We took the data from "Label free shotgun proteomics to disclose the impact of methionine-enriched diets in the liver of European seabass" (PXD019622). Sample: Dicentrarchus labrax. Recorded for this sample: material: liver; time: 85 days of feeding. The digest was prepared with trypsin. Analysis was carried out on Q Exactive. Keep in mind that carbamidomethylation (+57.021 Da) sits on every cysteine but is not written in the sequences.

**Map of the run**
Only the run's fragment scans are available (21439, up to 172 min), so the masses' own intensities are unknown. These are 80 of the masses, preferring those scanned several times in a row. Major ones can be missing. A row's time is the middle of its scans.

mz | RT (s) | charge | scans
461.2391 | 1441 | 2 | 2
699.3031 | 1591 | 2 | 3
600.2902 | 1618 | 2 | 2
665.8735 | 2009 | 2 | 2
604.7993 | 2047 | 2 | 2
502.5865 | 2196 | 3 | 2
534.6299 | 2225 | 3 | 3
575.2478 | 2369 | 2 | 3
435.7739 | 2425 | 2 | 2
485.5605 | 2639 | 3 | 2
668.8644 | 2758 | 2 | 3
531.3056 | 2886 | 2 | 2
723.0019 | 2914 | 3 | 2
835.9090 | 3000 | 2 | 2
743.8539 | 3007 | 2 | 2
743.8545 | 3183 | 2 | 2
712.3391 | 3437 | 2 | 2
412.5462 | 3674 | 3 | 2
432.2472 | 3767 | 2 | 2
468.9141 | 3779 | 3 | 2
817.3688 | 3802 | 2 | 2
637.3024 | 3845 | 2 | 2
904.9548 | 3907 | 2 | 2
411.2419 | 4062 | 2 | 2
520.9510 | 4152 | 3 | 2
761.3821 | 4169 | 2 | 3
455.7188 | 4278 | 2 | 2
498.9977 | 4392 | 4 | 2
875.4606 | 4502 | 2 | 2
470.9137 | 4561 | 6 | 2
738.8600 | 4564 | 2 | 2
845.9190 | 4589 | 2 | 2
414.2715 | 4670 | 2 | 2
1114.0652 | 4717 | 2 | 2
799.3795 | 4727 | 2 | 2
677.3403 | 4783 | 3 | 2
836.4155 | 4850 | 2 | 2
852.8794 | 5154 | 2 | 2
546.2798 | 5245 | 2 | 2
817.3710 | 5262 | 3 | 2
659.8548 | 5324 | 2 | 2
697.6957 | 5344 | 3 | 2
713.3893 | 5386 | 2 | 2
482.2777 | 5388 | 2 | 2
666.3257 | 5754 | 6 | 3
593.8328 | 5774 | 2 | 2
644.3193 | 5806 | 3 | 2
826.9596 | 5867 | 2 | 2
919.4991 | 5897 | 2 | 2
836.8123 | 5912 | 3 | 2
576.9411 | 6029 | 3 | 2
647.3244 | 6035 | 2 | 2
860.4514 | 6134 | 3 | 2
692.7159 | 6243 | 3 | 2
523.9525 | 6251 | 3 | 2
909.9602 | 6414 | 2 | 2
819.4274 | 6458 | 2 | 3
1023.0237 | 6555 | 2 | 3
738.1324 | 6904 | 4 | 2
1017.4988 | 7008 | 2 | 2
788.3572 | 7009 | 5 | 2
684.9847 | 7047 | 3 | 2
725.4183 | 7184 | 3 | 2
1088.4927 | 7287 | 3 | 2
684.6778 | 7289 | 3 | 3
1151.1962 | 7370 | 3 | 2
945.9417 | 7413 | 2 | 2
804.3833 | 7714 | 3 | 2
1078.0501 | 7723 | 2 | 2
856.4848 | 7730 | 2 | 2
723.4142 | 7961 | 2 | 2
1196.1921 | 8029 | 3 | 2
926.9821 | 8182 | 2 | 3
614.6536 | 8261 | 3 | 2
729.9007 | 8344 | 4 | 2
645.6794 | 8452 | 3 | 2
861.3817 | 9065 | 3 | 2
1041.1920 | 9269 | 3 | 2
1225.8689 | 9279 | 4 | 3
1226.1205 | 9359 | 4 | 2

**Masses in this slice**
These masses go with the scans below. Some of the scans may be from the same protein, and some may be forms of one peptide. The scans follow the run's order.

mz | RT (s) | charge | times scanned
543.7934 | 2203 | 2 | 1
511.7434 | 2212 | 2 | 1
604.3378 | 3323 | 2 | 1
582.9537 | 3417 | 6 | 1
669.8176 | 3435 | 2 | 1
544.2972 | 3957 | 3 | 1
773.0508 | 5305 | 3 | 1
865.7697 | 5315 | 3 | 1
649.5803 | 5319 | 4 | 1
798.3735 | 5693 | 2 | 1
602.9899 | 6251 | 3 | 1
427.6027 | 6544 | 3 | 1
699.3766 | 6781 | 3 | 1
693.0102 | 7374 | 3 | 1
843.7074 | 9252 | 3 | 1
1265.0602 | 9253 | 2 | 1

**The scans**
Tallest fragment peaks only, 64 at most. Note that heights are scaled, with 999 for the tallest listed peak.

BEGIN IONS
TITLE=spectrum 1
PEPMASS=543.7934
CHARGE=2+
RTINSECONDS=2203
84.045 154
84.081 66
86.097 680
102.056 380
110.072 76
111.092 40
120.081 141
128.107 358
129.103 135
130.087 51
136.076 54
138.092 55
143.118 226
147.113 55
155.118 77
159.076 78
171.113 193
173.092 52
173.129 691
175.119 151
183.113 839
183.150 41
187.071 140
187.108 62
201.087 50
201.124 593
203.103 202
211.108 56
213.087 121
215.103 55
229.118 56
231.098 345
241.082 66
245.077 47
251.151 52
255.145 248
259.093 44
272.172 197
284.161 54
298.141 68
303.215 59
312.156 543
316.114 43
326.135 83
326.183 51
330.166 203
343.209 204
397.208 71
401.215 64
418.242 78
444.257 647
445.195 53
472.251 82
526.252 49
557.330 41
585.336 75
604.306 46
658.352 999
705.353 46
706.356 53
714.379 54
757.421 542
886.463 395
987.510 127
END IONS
Fragment assignments: 84.045 [imm E-18]; 102.056 [imm E]; 173.092 [internal TA]; 173.129 [a2]; 175.119 [y1]; 183.113 [b2-18]; 187.108 [internal VD-28]; 201.124 [b2]; 203.103 [internal TE-28]; 211.108 [internal EV-18]; 213.087 [internal TE-18]; 215.103 [internal VD]; 229.118 [internal EV]; 231.098 [internal TE]; 255.145 [y2-17]; 272.172 [y2]; 312.156 [b3-18]; 326.183 [y3-17]; 330.166 [b3]; 343.209 [y3]; 444.257 [y4]; 445.195 [internal TEVD]; 526.252 [b5-18]; 658.352 [y6]; 757.421 [y7]; 886.463 [y8]; 987.510 [y9]
Potential peptides: {"VTEVDVTAPR": "firm"}
Protein: Pdgfa associated protein 1a (pdap1a, A0A8P4GKW8)

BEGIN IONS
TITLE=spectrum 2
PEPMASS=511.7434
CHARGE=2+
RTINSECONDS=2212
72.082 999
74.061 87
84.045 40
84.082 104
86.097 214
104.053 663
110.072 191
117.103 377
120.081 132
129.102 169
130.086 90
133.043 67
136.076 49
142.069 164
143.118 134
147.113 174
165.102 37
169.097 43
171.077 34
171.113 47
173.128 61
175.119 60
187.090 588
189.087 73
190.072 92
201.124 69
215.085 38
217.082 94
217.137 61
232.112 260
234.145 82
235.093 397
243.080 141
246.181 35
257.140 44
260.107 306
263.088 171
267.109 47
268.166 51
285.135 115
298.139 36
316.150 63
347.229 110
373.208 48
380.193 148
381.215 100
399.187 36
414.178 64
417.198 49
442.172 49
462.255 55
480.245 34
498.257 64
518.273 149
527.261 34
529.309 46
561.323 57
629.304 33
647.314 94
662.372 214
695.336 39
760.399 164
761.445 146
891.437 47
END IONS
Fragment assignments: 84.045 [imm E-18]; 84.082 [imm K-17]; 86.097 [imm L/I]; 104.053 [imm M]; 110.072 [imm H]; 120.081 [imm F]; 129.102 [y1-18]; 130.086 [y1-17]; 147.113 [y1]; 234.145 [y2]; 235.093 [a2]; 263.088 [b2]; 380.193 [internal LEH]; 381.215 [y3]; 414.178 [internal EHF]; 518.273 [y4]; 527.261 [internal LEHF]; 629.304 [y5-18]; 647.314 [y5]; 760.399 [y6]; 891.437 [y7]
Potential peptides: {"MMLEHFSK": "firm"}
Protein: Glutathione S-transferase omega (LOC127349731, A0A8C4HHN9)

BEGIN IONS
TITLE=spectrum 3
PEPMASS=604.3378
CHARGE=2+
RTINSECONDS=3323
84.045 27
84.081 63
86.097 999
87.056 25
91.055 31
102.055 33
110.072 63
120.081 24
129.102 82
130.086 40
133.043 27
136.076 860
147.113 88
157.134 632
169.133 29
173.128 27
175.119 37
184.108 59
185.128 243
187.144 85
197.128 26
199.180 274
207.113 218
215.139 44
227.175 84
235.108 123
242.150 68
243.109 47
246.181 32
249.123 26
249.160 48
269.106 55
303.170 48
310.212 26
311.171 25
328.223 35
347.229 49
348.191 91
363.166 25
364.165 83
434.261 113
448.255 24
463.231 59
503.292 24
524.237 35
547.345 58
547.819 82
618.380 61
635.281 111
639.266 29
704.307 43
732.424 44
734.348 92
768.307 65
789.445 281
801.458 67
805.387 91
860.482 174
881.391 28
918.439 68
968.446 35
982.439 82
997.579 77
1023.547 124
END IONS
Fragment assignments: 84.081 [imm K-17]; 86.097 [imm L/I]; 87.056 [imm N]; 129.102 [y1-18]; 130.086 [y1-17]; 136.076 [imm Y]; 147.113 [y1]; 157.134 [a2]; 185.128 [b2]; 207.113 [internal YA-28]; 235.108 [internal YA]; 243.109 [internal AGN]; 246.181 [y2]; 347.229 [y3]; 348.191 [b3]; 434.261 [y4]; 547.345 [y5]; 618.380 [y6]; 732.424 [y7]; 789.445 [y8]; 860.482 [y9]; 1023.547 [y10]
Potential peptides: {"AIYAGNALSTVK": "firm"}
Protein: Electron transfer flavoprotein subunit alpha (etfa, A0A8C4FC33)

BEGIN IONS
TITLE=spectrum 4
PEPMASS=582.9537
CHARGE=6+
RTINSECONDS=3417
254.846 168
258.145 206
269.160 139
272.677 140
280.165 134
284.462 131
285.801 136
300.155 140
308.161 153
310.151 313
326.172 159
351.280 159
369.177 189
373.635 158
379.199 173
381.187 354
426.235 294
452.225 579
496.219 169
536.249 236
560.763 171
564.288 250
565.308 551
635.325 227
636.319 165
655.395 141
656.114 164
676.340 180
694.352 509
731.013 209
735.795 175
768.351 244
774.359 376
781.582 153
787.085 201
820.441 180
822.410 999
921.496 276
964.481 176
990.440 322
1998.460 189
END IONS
Fragment assignments: 310.151 [b3]; 369.177 [internal PSPS]; 381.187 [b4]; 426.235 [internal QLPS]; 452.225 [b5]; 536.249 [y4]; 565.308 [b6]; 676.340 [b7-18]; 694.352 [b7]; 774.359 [y6]; 822.410 [b8]; 990.440 [y8]
Potential peptides: {"ATHAALEQLPSPSPLLANTHTNTHTDTHTMER": "good"}
Protein: Gephyrin (A0A8C4EKL2)

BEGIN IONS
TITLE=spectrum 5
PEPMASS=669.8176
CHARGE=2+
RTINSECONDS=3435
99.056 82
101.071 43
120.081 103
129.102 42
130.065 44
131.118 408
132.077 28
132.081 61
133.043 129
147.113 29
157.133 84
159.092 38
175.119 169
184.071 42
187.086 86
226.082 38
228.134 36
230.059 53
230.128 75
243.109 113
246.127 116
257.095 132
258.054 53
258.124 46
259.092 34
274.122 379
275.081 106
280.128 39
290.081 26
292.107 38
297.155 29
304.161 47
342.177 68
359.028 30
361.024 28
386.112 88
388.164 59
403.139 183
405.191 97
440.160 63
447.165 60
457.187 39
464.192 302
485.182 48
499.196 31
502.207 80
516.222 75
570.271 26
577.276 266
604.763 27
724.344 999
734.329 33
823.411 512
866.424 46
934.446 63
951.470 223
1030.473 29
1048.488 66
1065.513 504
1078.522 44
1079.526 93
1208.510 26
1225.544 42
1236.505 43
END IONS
Fragment assignments: 101.071 [imm Q]; 120.081 [imm F]; 133.043 [imm C(cam)]; 175.119 [y1]; 228.134 [internal QV]; 243.109 [internal NQ]; 246.127 [a2]; 274.122 [b2]; 275.081 [internal CN]; 290.081 [internal CE]; 304.161 [y2]; 342.177 [internal NQV]; 388.164 [b3]; 403.139 [internal CNQ]; 447.165 [y3-17]; 464.192 [y3]; 499.196 [b4-17]; 502.207 [internal CNQV]; 516.222 [b4]; 577.276 [y4]; 604.763 [y9-17^2+]; 724.344 [y5]; 823.411 [y6]; 934.446 [y7-17]; 951.470 [y7]; 1048.488 [y8-17]; 1065.513 [y8]; 1208.510 [y9-17]; 1225.544 [y9]
Potential peptides: {"ICNQVFICER": "firm"}
Protein: Succinate--CoA ligase [ADP-forming] subunit beta, mitochondrial (SUCLA2, A0A8C4GYK2)

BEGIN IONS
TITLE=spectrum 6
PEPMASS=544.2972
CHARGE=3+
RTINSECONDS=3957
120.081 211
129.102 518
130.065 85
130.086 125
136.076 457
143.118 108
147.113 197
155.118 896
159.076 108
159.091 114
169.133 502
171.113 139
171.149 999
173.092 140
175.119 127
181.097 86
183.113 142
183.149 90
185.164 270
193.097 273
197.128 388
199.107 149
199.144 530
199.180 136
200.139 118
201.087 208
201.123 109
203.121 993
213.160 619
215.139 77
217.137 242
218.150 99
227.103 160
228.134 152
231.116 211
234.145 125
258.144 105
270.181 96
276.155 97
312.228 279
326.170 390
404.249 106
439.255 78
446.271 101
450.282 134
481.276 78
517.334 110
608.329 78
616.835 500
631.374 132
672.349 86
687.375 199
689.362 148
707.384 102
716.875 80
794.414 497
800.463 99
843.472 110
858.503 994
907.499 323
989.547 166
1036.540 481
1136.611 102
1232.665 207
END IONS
Fragment assignments: 120.081 [imm F]; 129.102 [y1-18]; 130.086 [y1-17]; 147.113 [y1]; 171.149 [a2]; 199.144 [b2]; 270.181 [b3]; 326.170 [internal EPV]; 439.255 [internal PVEL]; 450.282 [y3]; 616.835 [y10^2+]; 672.349 [y11-18^2+]; 707.384 [y5]; 716.875 [y12^2+]; 794.414 [y6]; 907.499 [y7]; 1036.540 [y8]; 1232.665 [y10]
Potential peptides: {"VVAEPVELSQEFRK": "firm"}
Protein: NADH dehydrogenase [ubiquinone] iron-sulfur protein 3, mitochondrial (A0A8P4GGV7)
Likely co-fragmented peptide: VMGGINLAVSK/2 at m/z 544.81, with 231.116 [b2]; 234.145 [y2]; 404.249 [y4]; 517.334 [y5]; 631.374 [y6]; 858.503 [y9]; 989.547 [y10]

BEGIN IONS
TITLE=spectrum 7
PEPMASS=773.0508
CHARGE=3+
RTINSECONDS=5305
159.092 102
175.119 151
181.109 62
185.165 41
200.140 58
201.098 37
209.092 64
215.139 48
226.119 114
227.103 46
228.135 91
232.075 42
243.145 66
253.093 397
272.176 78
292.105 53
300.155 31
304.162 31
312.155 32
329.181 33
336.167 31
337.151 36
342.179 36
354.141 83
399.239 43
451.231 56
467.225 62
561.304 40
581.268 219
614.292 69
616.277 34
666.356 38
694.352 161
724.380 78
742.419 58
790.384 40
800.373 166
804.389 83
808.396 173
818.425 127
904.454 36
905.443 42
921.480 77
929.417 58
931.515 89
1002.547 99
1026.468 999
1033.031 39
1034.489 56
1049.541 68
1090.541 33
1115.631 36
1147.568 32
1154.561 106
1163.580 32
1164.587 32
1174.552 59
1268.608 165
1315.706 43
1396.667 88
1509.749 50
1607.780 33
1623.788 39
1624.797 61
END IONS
Fragment assignments: 159.092 [imm W]; 175.119 [y1]; 200.140 [internal IN-28]; 209.092 [internal PE-18]; 215.139 [internal TI]; 226.119 [y3^2+]; 227.103 [internal PE]; 228.135 [internal IN]; 243.145 [internal NK]; 253.093 [b2]; 304.162 [y2]; 329.181 [internal TIN]; 342.179 [internal NIN]; 354.141 [b3]; 451.231 [y3]; 467.225 [b4]; 581.268 [b5]; 614.292 [y4]; 666.356 [a6]; 694.352 [b6]; 790.384 [b7-18]; 800.373 [y5]; 808.396 [b7]; 904.454 [b8-17]; 921.480 [b8]; 929.417 [y6]; 1026.468 [y7]; 1033.031 [y16^2+]; 1049.541 [b9]; 1090.541 [y17^2+]; 1154.561 [y8]; 1163.580 [b10]; 1164.587 [b10 iso1]; 1268.608 [y9]; 1396.667 [y10]; 1509.749 [y11]; 1623.788 [y12]; 1624.797 [y12 iso1]
Potential peptides: {"HDTININLQNKPEWYFER": "firm"}
Protein: Glutathione S-transferase omega (LOC127349731, A0A8C4HHN9)

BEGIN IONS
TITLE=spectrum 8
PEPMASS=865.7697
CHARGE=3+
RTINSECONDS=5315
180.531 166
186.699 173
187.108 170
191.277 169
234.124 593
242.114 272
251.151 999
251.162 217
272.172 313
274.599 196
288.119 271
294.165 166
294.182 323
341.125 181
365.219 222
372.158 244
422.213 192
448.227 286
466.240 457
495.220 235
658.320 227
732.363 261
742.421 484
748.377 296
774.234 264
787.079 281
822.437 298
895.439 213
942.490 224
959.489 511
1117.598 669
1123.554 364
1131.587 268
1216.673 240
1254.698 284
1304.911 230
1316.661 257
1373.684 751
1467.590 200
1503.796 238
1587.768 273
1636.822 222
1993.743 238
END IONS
Fragment assignments: 251.151 [b2]; 294.182 [y2]; 365.219 [y3]; 448.227 [b9^2+]; 466.240 [b5]; 658.320 [internal PANFLD]; 748.377 [b8]; 822.437 [y7]; 895.439 [b9]; 959.489 [y8]; 1123.554 [b11]; 1131.587 [y10]; 1316.661 [y13]; 1373.684 [y14]; 1587.768 [y16]; 1636.822 [b18]
Potential peptides: {"LHGGTPANFLDVGGGATAHQVTEAFK": "firm"}
Protein: Succinate--CoA ligase [ADP-forming] subunit beta, mitochondrial (SUCLA2, A0A8C4GYK2)

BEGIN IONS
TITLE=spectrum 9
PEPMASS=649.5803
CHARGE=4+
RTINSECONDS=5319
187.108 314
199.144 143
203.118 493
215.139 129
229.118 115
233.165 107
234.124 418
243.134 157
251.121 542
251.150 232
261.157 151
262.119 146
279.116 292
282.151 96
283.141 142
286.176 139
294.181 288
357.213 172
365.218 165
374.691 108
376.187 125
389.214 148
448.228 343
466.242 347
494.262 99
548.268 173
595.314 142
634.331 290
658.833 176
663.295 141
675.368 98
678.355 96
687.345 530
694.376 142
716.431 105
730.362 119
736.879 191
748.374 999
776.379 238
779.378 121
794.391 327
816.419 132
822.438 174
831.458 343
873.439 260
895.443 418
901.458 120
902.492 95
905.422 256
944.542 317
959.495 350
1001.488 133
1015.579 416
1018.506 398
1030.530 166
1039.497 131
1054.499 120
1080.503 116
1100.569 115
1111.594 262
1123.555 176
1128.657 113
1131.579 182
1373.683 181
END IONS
Same neutral mass as scan 8, in a different charge state and at about the same time. Shared peaks include that scan's b9^2+, b11, y2, y3, y7, y8, y10 and y14.
Fragment assignments: 229.118 [internal LD]; 234.124 [internal NF-28]; 251.150 [b2]; 262.119 [internal NF]; 282.151 [b6^2+]; 283.141 [internal PAN]; 294.181 [y2]; 365.218 [y3]; 374.691 [b8^2+]; 376.187 [internal FLD]; 448.228 [b9^2+]; 466.242 [b5]; 494.262 [y4]; 595.314 [y5]; 634.331 [b7]; 658.833 [y13^2+]; 687.345 [y14^2+]; 694.376 [y6]; 730.362 [b8-18]; 736.879 [y15^2+]; 748.374 [b8]; 794.391 [y16^2+]; 822.438 [y7]; 895.443 [b9]; 959.495 [y8]; 1030.530 [y9]; 1123.555 [b11]; 1131.579 [y10]; 1373.683 [y14]
Potential peptides: {"LHGGTPANFLDVGGGATAHQVTEAFK": "firm"}
Protein: Succinate--CoA ligase [ADP-forming] subunit beta, mitochondrial (SUCLA2, A0A8C4GYK2)
Likely co-fragmented peptide: FMLELDGTENK/2 at m/z 648.81, with 261.157 [y2]; 279.116 [b2]; 548.268 [y5]; 663.295 [y6]; 776.379 [y7]; 905.422 [y8]; 1018.506 [y9]

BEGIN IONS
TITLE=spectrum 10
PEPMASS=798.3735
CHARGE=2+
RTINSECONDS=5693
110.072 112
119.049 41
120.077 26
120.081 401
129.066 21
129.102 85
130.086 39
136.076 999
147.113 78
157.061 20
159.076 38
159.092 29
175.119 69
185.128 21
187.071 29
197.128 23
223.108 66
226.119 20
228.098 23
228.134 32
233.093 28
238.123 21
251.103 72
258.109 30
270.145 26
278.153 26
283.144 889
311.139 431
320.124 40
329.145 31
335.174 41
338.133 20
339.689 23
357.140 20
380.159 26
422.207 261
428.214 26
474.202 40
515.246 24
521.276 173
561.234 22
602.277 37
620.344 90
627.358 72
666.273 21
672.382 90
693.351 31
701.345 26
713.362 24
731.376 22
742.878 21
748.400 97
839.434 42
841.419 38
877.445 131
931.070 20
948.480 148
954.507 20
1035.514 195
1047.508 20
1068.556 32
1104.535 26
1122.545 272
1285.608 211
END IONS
Fragment assignments: 120.081 [imm F]; 129.102 [y1-18]; 130.086 [y1-17]; 136.076 [imm Y]; 147.113 [y1]; 159.076 [internal SA]; 223.108 [internal YS-28]; 228.134 [internal QV]; 233.093 [internal YS-18]; 251.103 [internal YS]; 258.109 [internal EQ]; 278.153 [y2]; 283.144 [a2]; 311.139 [b2]; 320.124 [internal YSS-18]; 329.145 [internal AEQ]; 335.174 [y3]; 338.133 [internal YSS]; 422.207 [y4]; 428.214 [internal AEQV]; 474.202 [b3]; 521.276 [y5]; 561.234 [b4]; 620.344 [y6]; 731.376 [y7-17]; 748.400 [y7]; 877.445 [y8]; 948.480 [y9]; 1035.514 [y10]; 1104.535 [y11-18]; 1122.545 [y11]; 1285.608 [y12]
Potential peptides: {"YFYSSAEQVVSGMK": "firm"}
Protein: Thioredoxin domain-containing protein 12 (txndc12, A0A8P4KKP7)

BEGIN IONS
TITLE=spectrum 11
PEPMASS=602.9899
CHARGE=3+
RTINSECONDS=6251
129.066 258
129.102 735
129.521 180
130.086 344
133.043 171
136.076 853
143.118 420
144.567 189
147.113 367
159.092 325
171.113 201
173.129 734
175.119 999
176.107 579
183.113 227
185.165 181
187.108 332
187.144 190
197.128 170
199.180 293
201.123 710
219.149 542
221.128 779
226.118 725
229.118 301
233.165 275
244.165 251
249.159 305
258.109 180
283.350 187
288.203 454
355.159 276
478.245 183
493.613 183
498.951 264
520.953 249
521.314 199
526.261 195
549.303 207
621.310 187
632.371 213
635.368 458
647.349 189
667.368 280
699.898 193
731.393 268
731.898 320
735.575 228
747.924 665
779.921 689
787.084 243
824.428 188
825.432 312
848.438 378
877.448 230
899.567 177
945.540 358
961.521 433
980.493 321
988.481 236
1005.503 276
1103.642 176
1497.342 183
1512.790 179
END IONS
Fragment assignments: no assignments
Potential peptides: not identified

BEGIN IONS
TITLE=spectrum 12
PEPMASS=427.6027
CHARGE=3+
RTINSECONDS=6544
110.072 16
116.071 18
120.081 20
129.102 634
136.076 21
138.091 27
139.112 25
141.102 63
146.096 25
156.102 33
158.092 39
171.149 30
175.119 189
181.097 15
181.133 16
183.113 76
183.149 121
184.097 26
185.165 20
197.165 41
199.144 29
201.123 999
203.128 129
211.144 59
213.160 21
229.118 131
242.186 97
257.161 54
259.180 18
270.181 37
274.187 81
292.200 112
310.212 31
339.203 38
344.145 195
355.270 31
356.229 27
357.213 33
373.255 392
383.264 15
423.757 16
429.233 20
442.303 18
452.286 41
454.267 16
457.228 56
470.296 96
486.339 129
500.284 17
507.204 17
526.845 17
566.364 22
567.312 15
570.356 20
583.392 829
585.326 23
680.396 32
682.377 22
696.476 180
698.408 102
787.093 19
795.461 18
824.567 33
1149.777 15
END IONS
Fragment assignments: 158.092 [y1-17]; 171.149 [internal VV-28]; 175.119 [y1]; 183.149 [internal IP-28]; 185.165 [internal IV-28]; 199.144 [internal VV]; 201.123 [a2]; 211.144 [internal IP]; 213.160 [internal IV]; 229.118 [b2]; 242.186 [internal LK]; 257.161 [y2-17]; 274.187 [y2]; 292.200 [y5^2+]; 310.212 [internal PIV]; 344.145 [b3]; 355.270 [internal LKI]; 356.229 [y3-17]; 357.213 [internal DLK]; 373.255 [y3]; 429.233 [a4]; 457.228 [b4]; 470.296 [internal LDLK]; 486.339 [y4]; 526.845 [y9^2+]; 566.364 [y5-17]; 567.312 [b5-18]; 583.392 [y5]; 585.326 [b5]; 680.396 [b6-18]; 696.476 [y6]; 698.408 [b6]; 795.461 [b7]; 824.567 [y7]
Potential peptides: {"DLDLKIPIVVR": "firm"}
Protein: Succinate--CoA ligase [ADP-forming] subunit beta, mitochondrial (SUCLA2, A0A8C4GYK2)

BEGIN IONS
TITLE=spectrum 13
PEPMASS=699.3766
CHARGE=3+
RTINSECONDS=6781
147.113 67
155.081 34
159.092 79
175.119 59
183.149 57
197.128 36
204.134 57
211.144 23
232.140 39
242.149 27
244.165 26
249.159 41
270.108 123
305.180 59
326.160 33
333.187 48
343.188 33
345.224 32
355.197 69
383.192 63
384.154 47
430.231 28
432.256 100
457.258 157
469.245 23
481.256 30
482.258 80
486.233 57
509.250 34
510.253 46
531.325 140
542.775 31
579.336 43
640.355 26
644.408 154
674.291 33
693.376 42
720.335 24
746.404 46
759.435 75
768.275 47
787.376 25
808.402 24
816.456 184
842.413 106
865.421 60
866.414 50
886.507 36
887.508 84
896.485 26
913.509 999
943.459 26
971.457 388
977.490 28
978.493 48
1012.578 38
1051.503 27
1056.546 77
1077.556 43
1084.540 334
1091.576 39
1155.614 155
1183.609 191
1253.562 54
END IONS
Fragment assignments: 155.081 [internal PG]; 159.092 [imm W]; 175.119 [y1]; 183.149 [internal PI-28]; 197.128 [internal VP]; 211.144 [internal PI]; 232.140 [y2]; 270.108 [internal PGD]; 326.160 [b2-17]; 343.188 [b2]; 345.224 [y3]; 383.192 [internal PGDI]; 432.256 [y4]; 457.258 [y9^2+]; 482.258 [internal PGDIV]; 486.233 [b8^2+]; 531.325 [y5]; 542.775 [b9^2+]; 640.355 [b5]; 644.408 [y6]; 693.376 [parent-18^3+]; 759.435 [y7]; 816.456 [y8]; 842.413 [b7]; 896.485 [y9-17]; 913.509 [y9]; 943.459 [a8]; 971.457 [b8]; 1012.578 [y10]; 1056.546 [a9]; 1084.540 [b9]; 1155.614 [a10]; 1183.609 [b10]
Potential peptides: {"WRPISSDELVPGDIVSIGR": "firm"}
Protein: Endoplasmic reticulum transmembrane helix translocase (atp13a1, A0A8C4GWJ2)

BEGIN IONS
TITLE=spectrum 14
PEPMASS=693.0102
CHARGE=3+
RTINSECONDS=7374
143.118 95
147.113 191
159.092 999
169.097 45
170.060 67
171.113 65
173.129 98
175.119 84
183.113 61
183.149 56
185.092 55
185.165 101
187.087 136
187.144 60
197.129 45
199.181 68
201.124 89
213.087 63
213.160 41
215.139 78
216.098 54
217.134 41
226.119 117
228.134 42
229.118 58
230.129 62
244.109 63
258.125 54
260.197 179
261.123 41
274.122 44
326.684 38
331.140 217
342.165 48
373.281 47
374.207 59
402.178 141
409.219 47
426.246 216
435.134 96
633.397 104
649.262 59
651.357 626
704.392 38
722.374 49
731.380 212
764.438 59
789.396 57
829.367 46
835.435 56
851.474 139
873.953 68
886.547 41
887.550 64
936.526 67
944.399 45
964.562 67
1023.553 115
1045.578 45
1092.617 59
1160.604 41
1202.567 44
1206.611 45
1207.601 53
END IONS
Fragment assignments: 143.118 [internal AV-28]; 147.113 [y1]; 159.092 [imm W]; 171.113 [internal AV]; 185.092 [internal DP-28]; 187.144 [y3^2+]; 213.087 [internal DP]; 230.129 [internal WA-28]; 244.109 [internal GW]; 258.125 [internal WA]; 260.197 [y2]; 261.123 [internal PY]; 331.140 [b3]; 373.281 [y3]; 374.207 [y6-17^2+]; 402.178 [b4]; 633.397 [y5]; 722.374 [y13-18^2+]; 731.380 [y13^2+]; 764.438 [y6]; 873.953 [y16^2+]; 936.526 [y8]; 1023.553 [y9]; 1160.604 [y10]
Potential peptides: {"SGWAVDPFGHSATMPYLLK": "firm"}
Protein: Alpha-mannosidase (man2a2, A0A8C4ESF3)

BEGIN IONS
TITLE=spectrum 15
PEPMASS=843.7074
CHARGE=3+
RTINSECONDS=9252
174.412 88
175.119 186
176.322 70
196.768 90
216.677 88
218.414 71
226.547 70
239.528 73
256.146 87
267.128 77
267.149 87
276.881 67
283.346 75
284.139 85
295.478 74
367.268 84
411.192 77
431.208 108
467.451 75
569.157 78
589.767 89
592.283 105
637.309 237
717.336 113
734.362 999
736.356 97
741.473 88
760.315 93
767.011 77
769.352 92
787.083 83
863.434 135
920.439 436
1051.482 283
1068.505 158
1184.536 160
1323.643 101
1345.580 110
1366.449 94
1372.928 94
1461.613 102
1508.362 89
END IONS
Fragment assignments: 175.119 [y1]; 256.146 [internal WP-28]; 267.149 [a2]; 284.139 [internal WP]; 431.208 [internal PWF]; 637.309 [y4]; 717.336 [y5-17]; 734.362 [y5]; 920.439 [y6]; 1051.482 [y7]; 1184.536 [b11]; 1345.580 [y9]
Potential peptides: {"FFGGDSITMIDYMMWPWFER": "good"}
Protein: Glutathione S-transferase omega (LOC127349731, A0A8C4HHN9)

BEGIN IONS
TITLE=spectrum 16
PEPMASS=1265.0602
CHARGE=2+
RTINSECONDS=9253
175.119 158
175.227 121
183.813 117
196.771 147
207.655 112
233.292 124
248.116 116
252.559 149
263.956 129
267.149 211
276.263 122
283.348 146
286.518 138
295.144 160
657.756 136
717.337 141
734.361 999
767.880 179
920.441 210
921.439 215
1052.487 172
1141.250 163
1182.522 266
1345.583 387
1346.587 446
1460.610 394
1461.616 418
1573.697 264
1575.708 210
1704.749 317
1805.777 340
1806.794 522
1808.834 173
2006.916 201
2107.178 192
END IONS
Same neutral mass as scan 15, in a different charge state and at about the same time. Recurring here: scan 15's y1, y5, y6 and y9.
Fragment assignments: 175.119 [y1]; 267.149 [a2]; 295.144 [b2]; 717.337 [y5-17]; 734.361 [y5]; 920.441 [y6]; 921.439 [y6 iso1]; 1182.522 [y8]; 1345.583 [y9]; 1346.587 [y9 iso1]; 1460.610 [y10]; 1461.616 [y10 iso1]; 1573.697 [y11]; 1704.749 [y12]; 1805.777 [y13]; 1806.794 [y13 iso1]
Potential peptides: {"FFGGDSITMIDYMMWPWFER": "firm"}
Protein: Glutathione S-transferase omega (LOC127349731, A0A8C4HHN9)

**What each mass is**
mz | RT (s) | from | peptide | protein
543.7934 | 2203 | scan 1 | VTEVDVTAPR | pdap1a
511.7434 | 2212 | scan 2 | MMLEHFSK | Glutathione S-transferase omega (A0A8C4HHN9)
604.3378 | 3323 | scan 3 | AIYAGNALSTVK | etfa
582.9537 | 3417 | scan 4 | ATHAALEQLPSPSPLLANTHTNTHTDTHTMER | Gephyrin (A0A8C4EKL2)
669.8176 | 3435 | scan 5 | ICNQVFICER | SUCLA2
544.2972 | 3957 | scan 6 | VVAEPVELSQEFRK | NADH dehydrogenase [ubiquinone] iron-sulfur protein 3, mitochondrial (A0A8P4GGV7)
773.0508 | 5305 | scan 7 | HDTININLQNKPEWYFER | Glutathione S-transferase omega (A0A8C4HHN9)
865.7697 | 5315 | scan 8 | LHGGTPANFLDVGGGATAHQVTEAFK | SUCLA2
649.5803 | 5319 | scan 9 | LHGGTPANFLDVGGGATAHQVTEAFK | SUCLA2
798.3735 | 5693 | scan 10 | YFYSSAEQVVSGMK | txndc12
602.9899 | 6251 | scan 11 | unknown | -
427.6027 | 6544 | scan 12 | DLDLKIPIVVR | SUCLA2
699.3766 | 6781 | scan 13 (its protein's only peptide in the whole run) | WRPISSDELVPGDIVSIGR | atp13a1 (rests on one peptide)
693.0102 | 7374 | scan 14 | SGWAVDPFGHSATMPYLLK | man2a2
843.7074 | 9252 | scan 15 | FFGGDSITMIDYMMWPWFER | Glutathione S-transferase omega (A0A8C4HHN9)
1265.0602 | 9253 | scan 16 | FFGGDSITMIDYMMWPWFER | Glutathione S-transferase omega (A0A8C4HHN9)

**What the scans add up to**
- Scans 2, 7, 15 and 16: 3 peptides of Glutathione S-transferase omega (LOC127349731, A0A8C4HHN9). These scans cover residues 47-64, 113-120 and 163-182 of its 239 residues.
- Scans 5, 8, 9 and 12: 3 peptides of Succinate--CoA ligase [ADP-forming] subunit beta, mitochondrial (SUCLA2, A0A8C4GYK2). These scans cover residues 118-127, 304-329 and 364-374 of its 430 residues.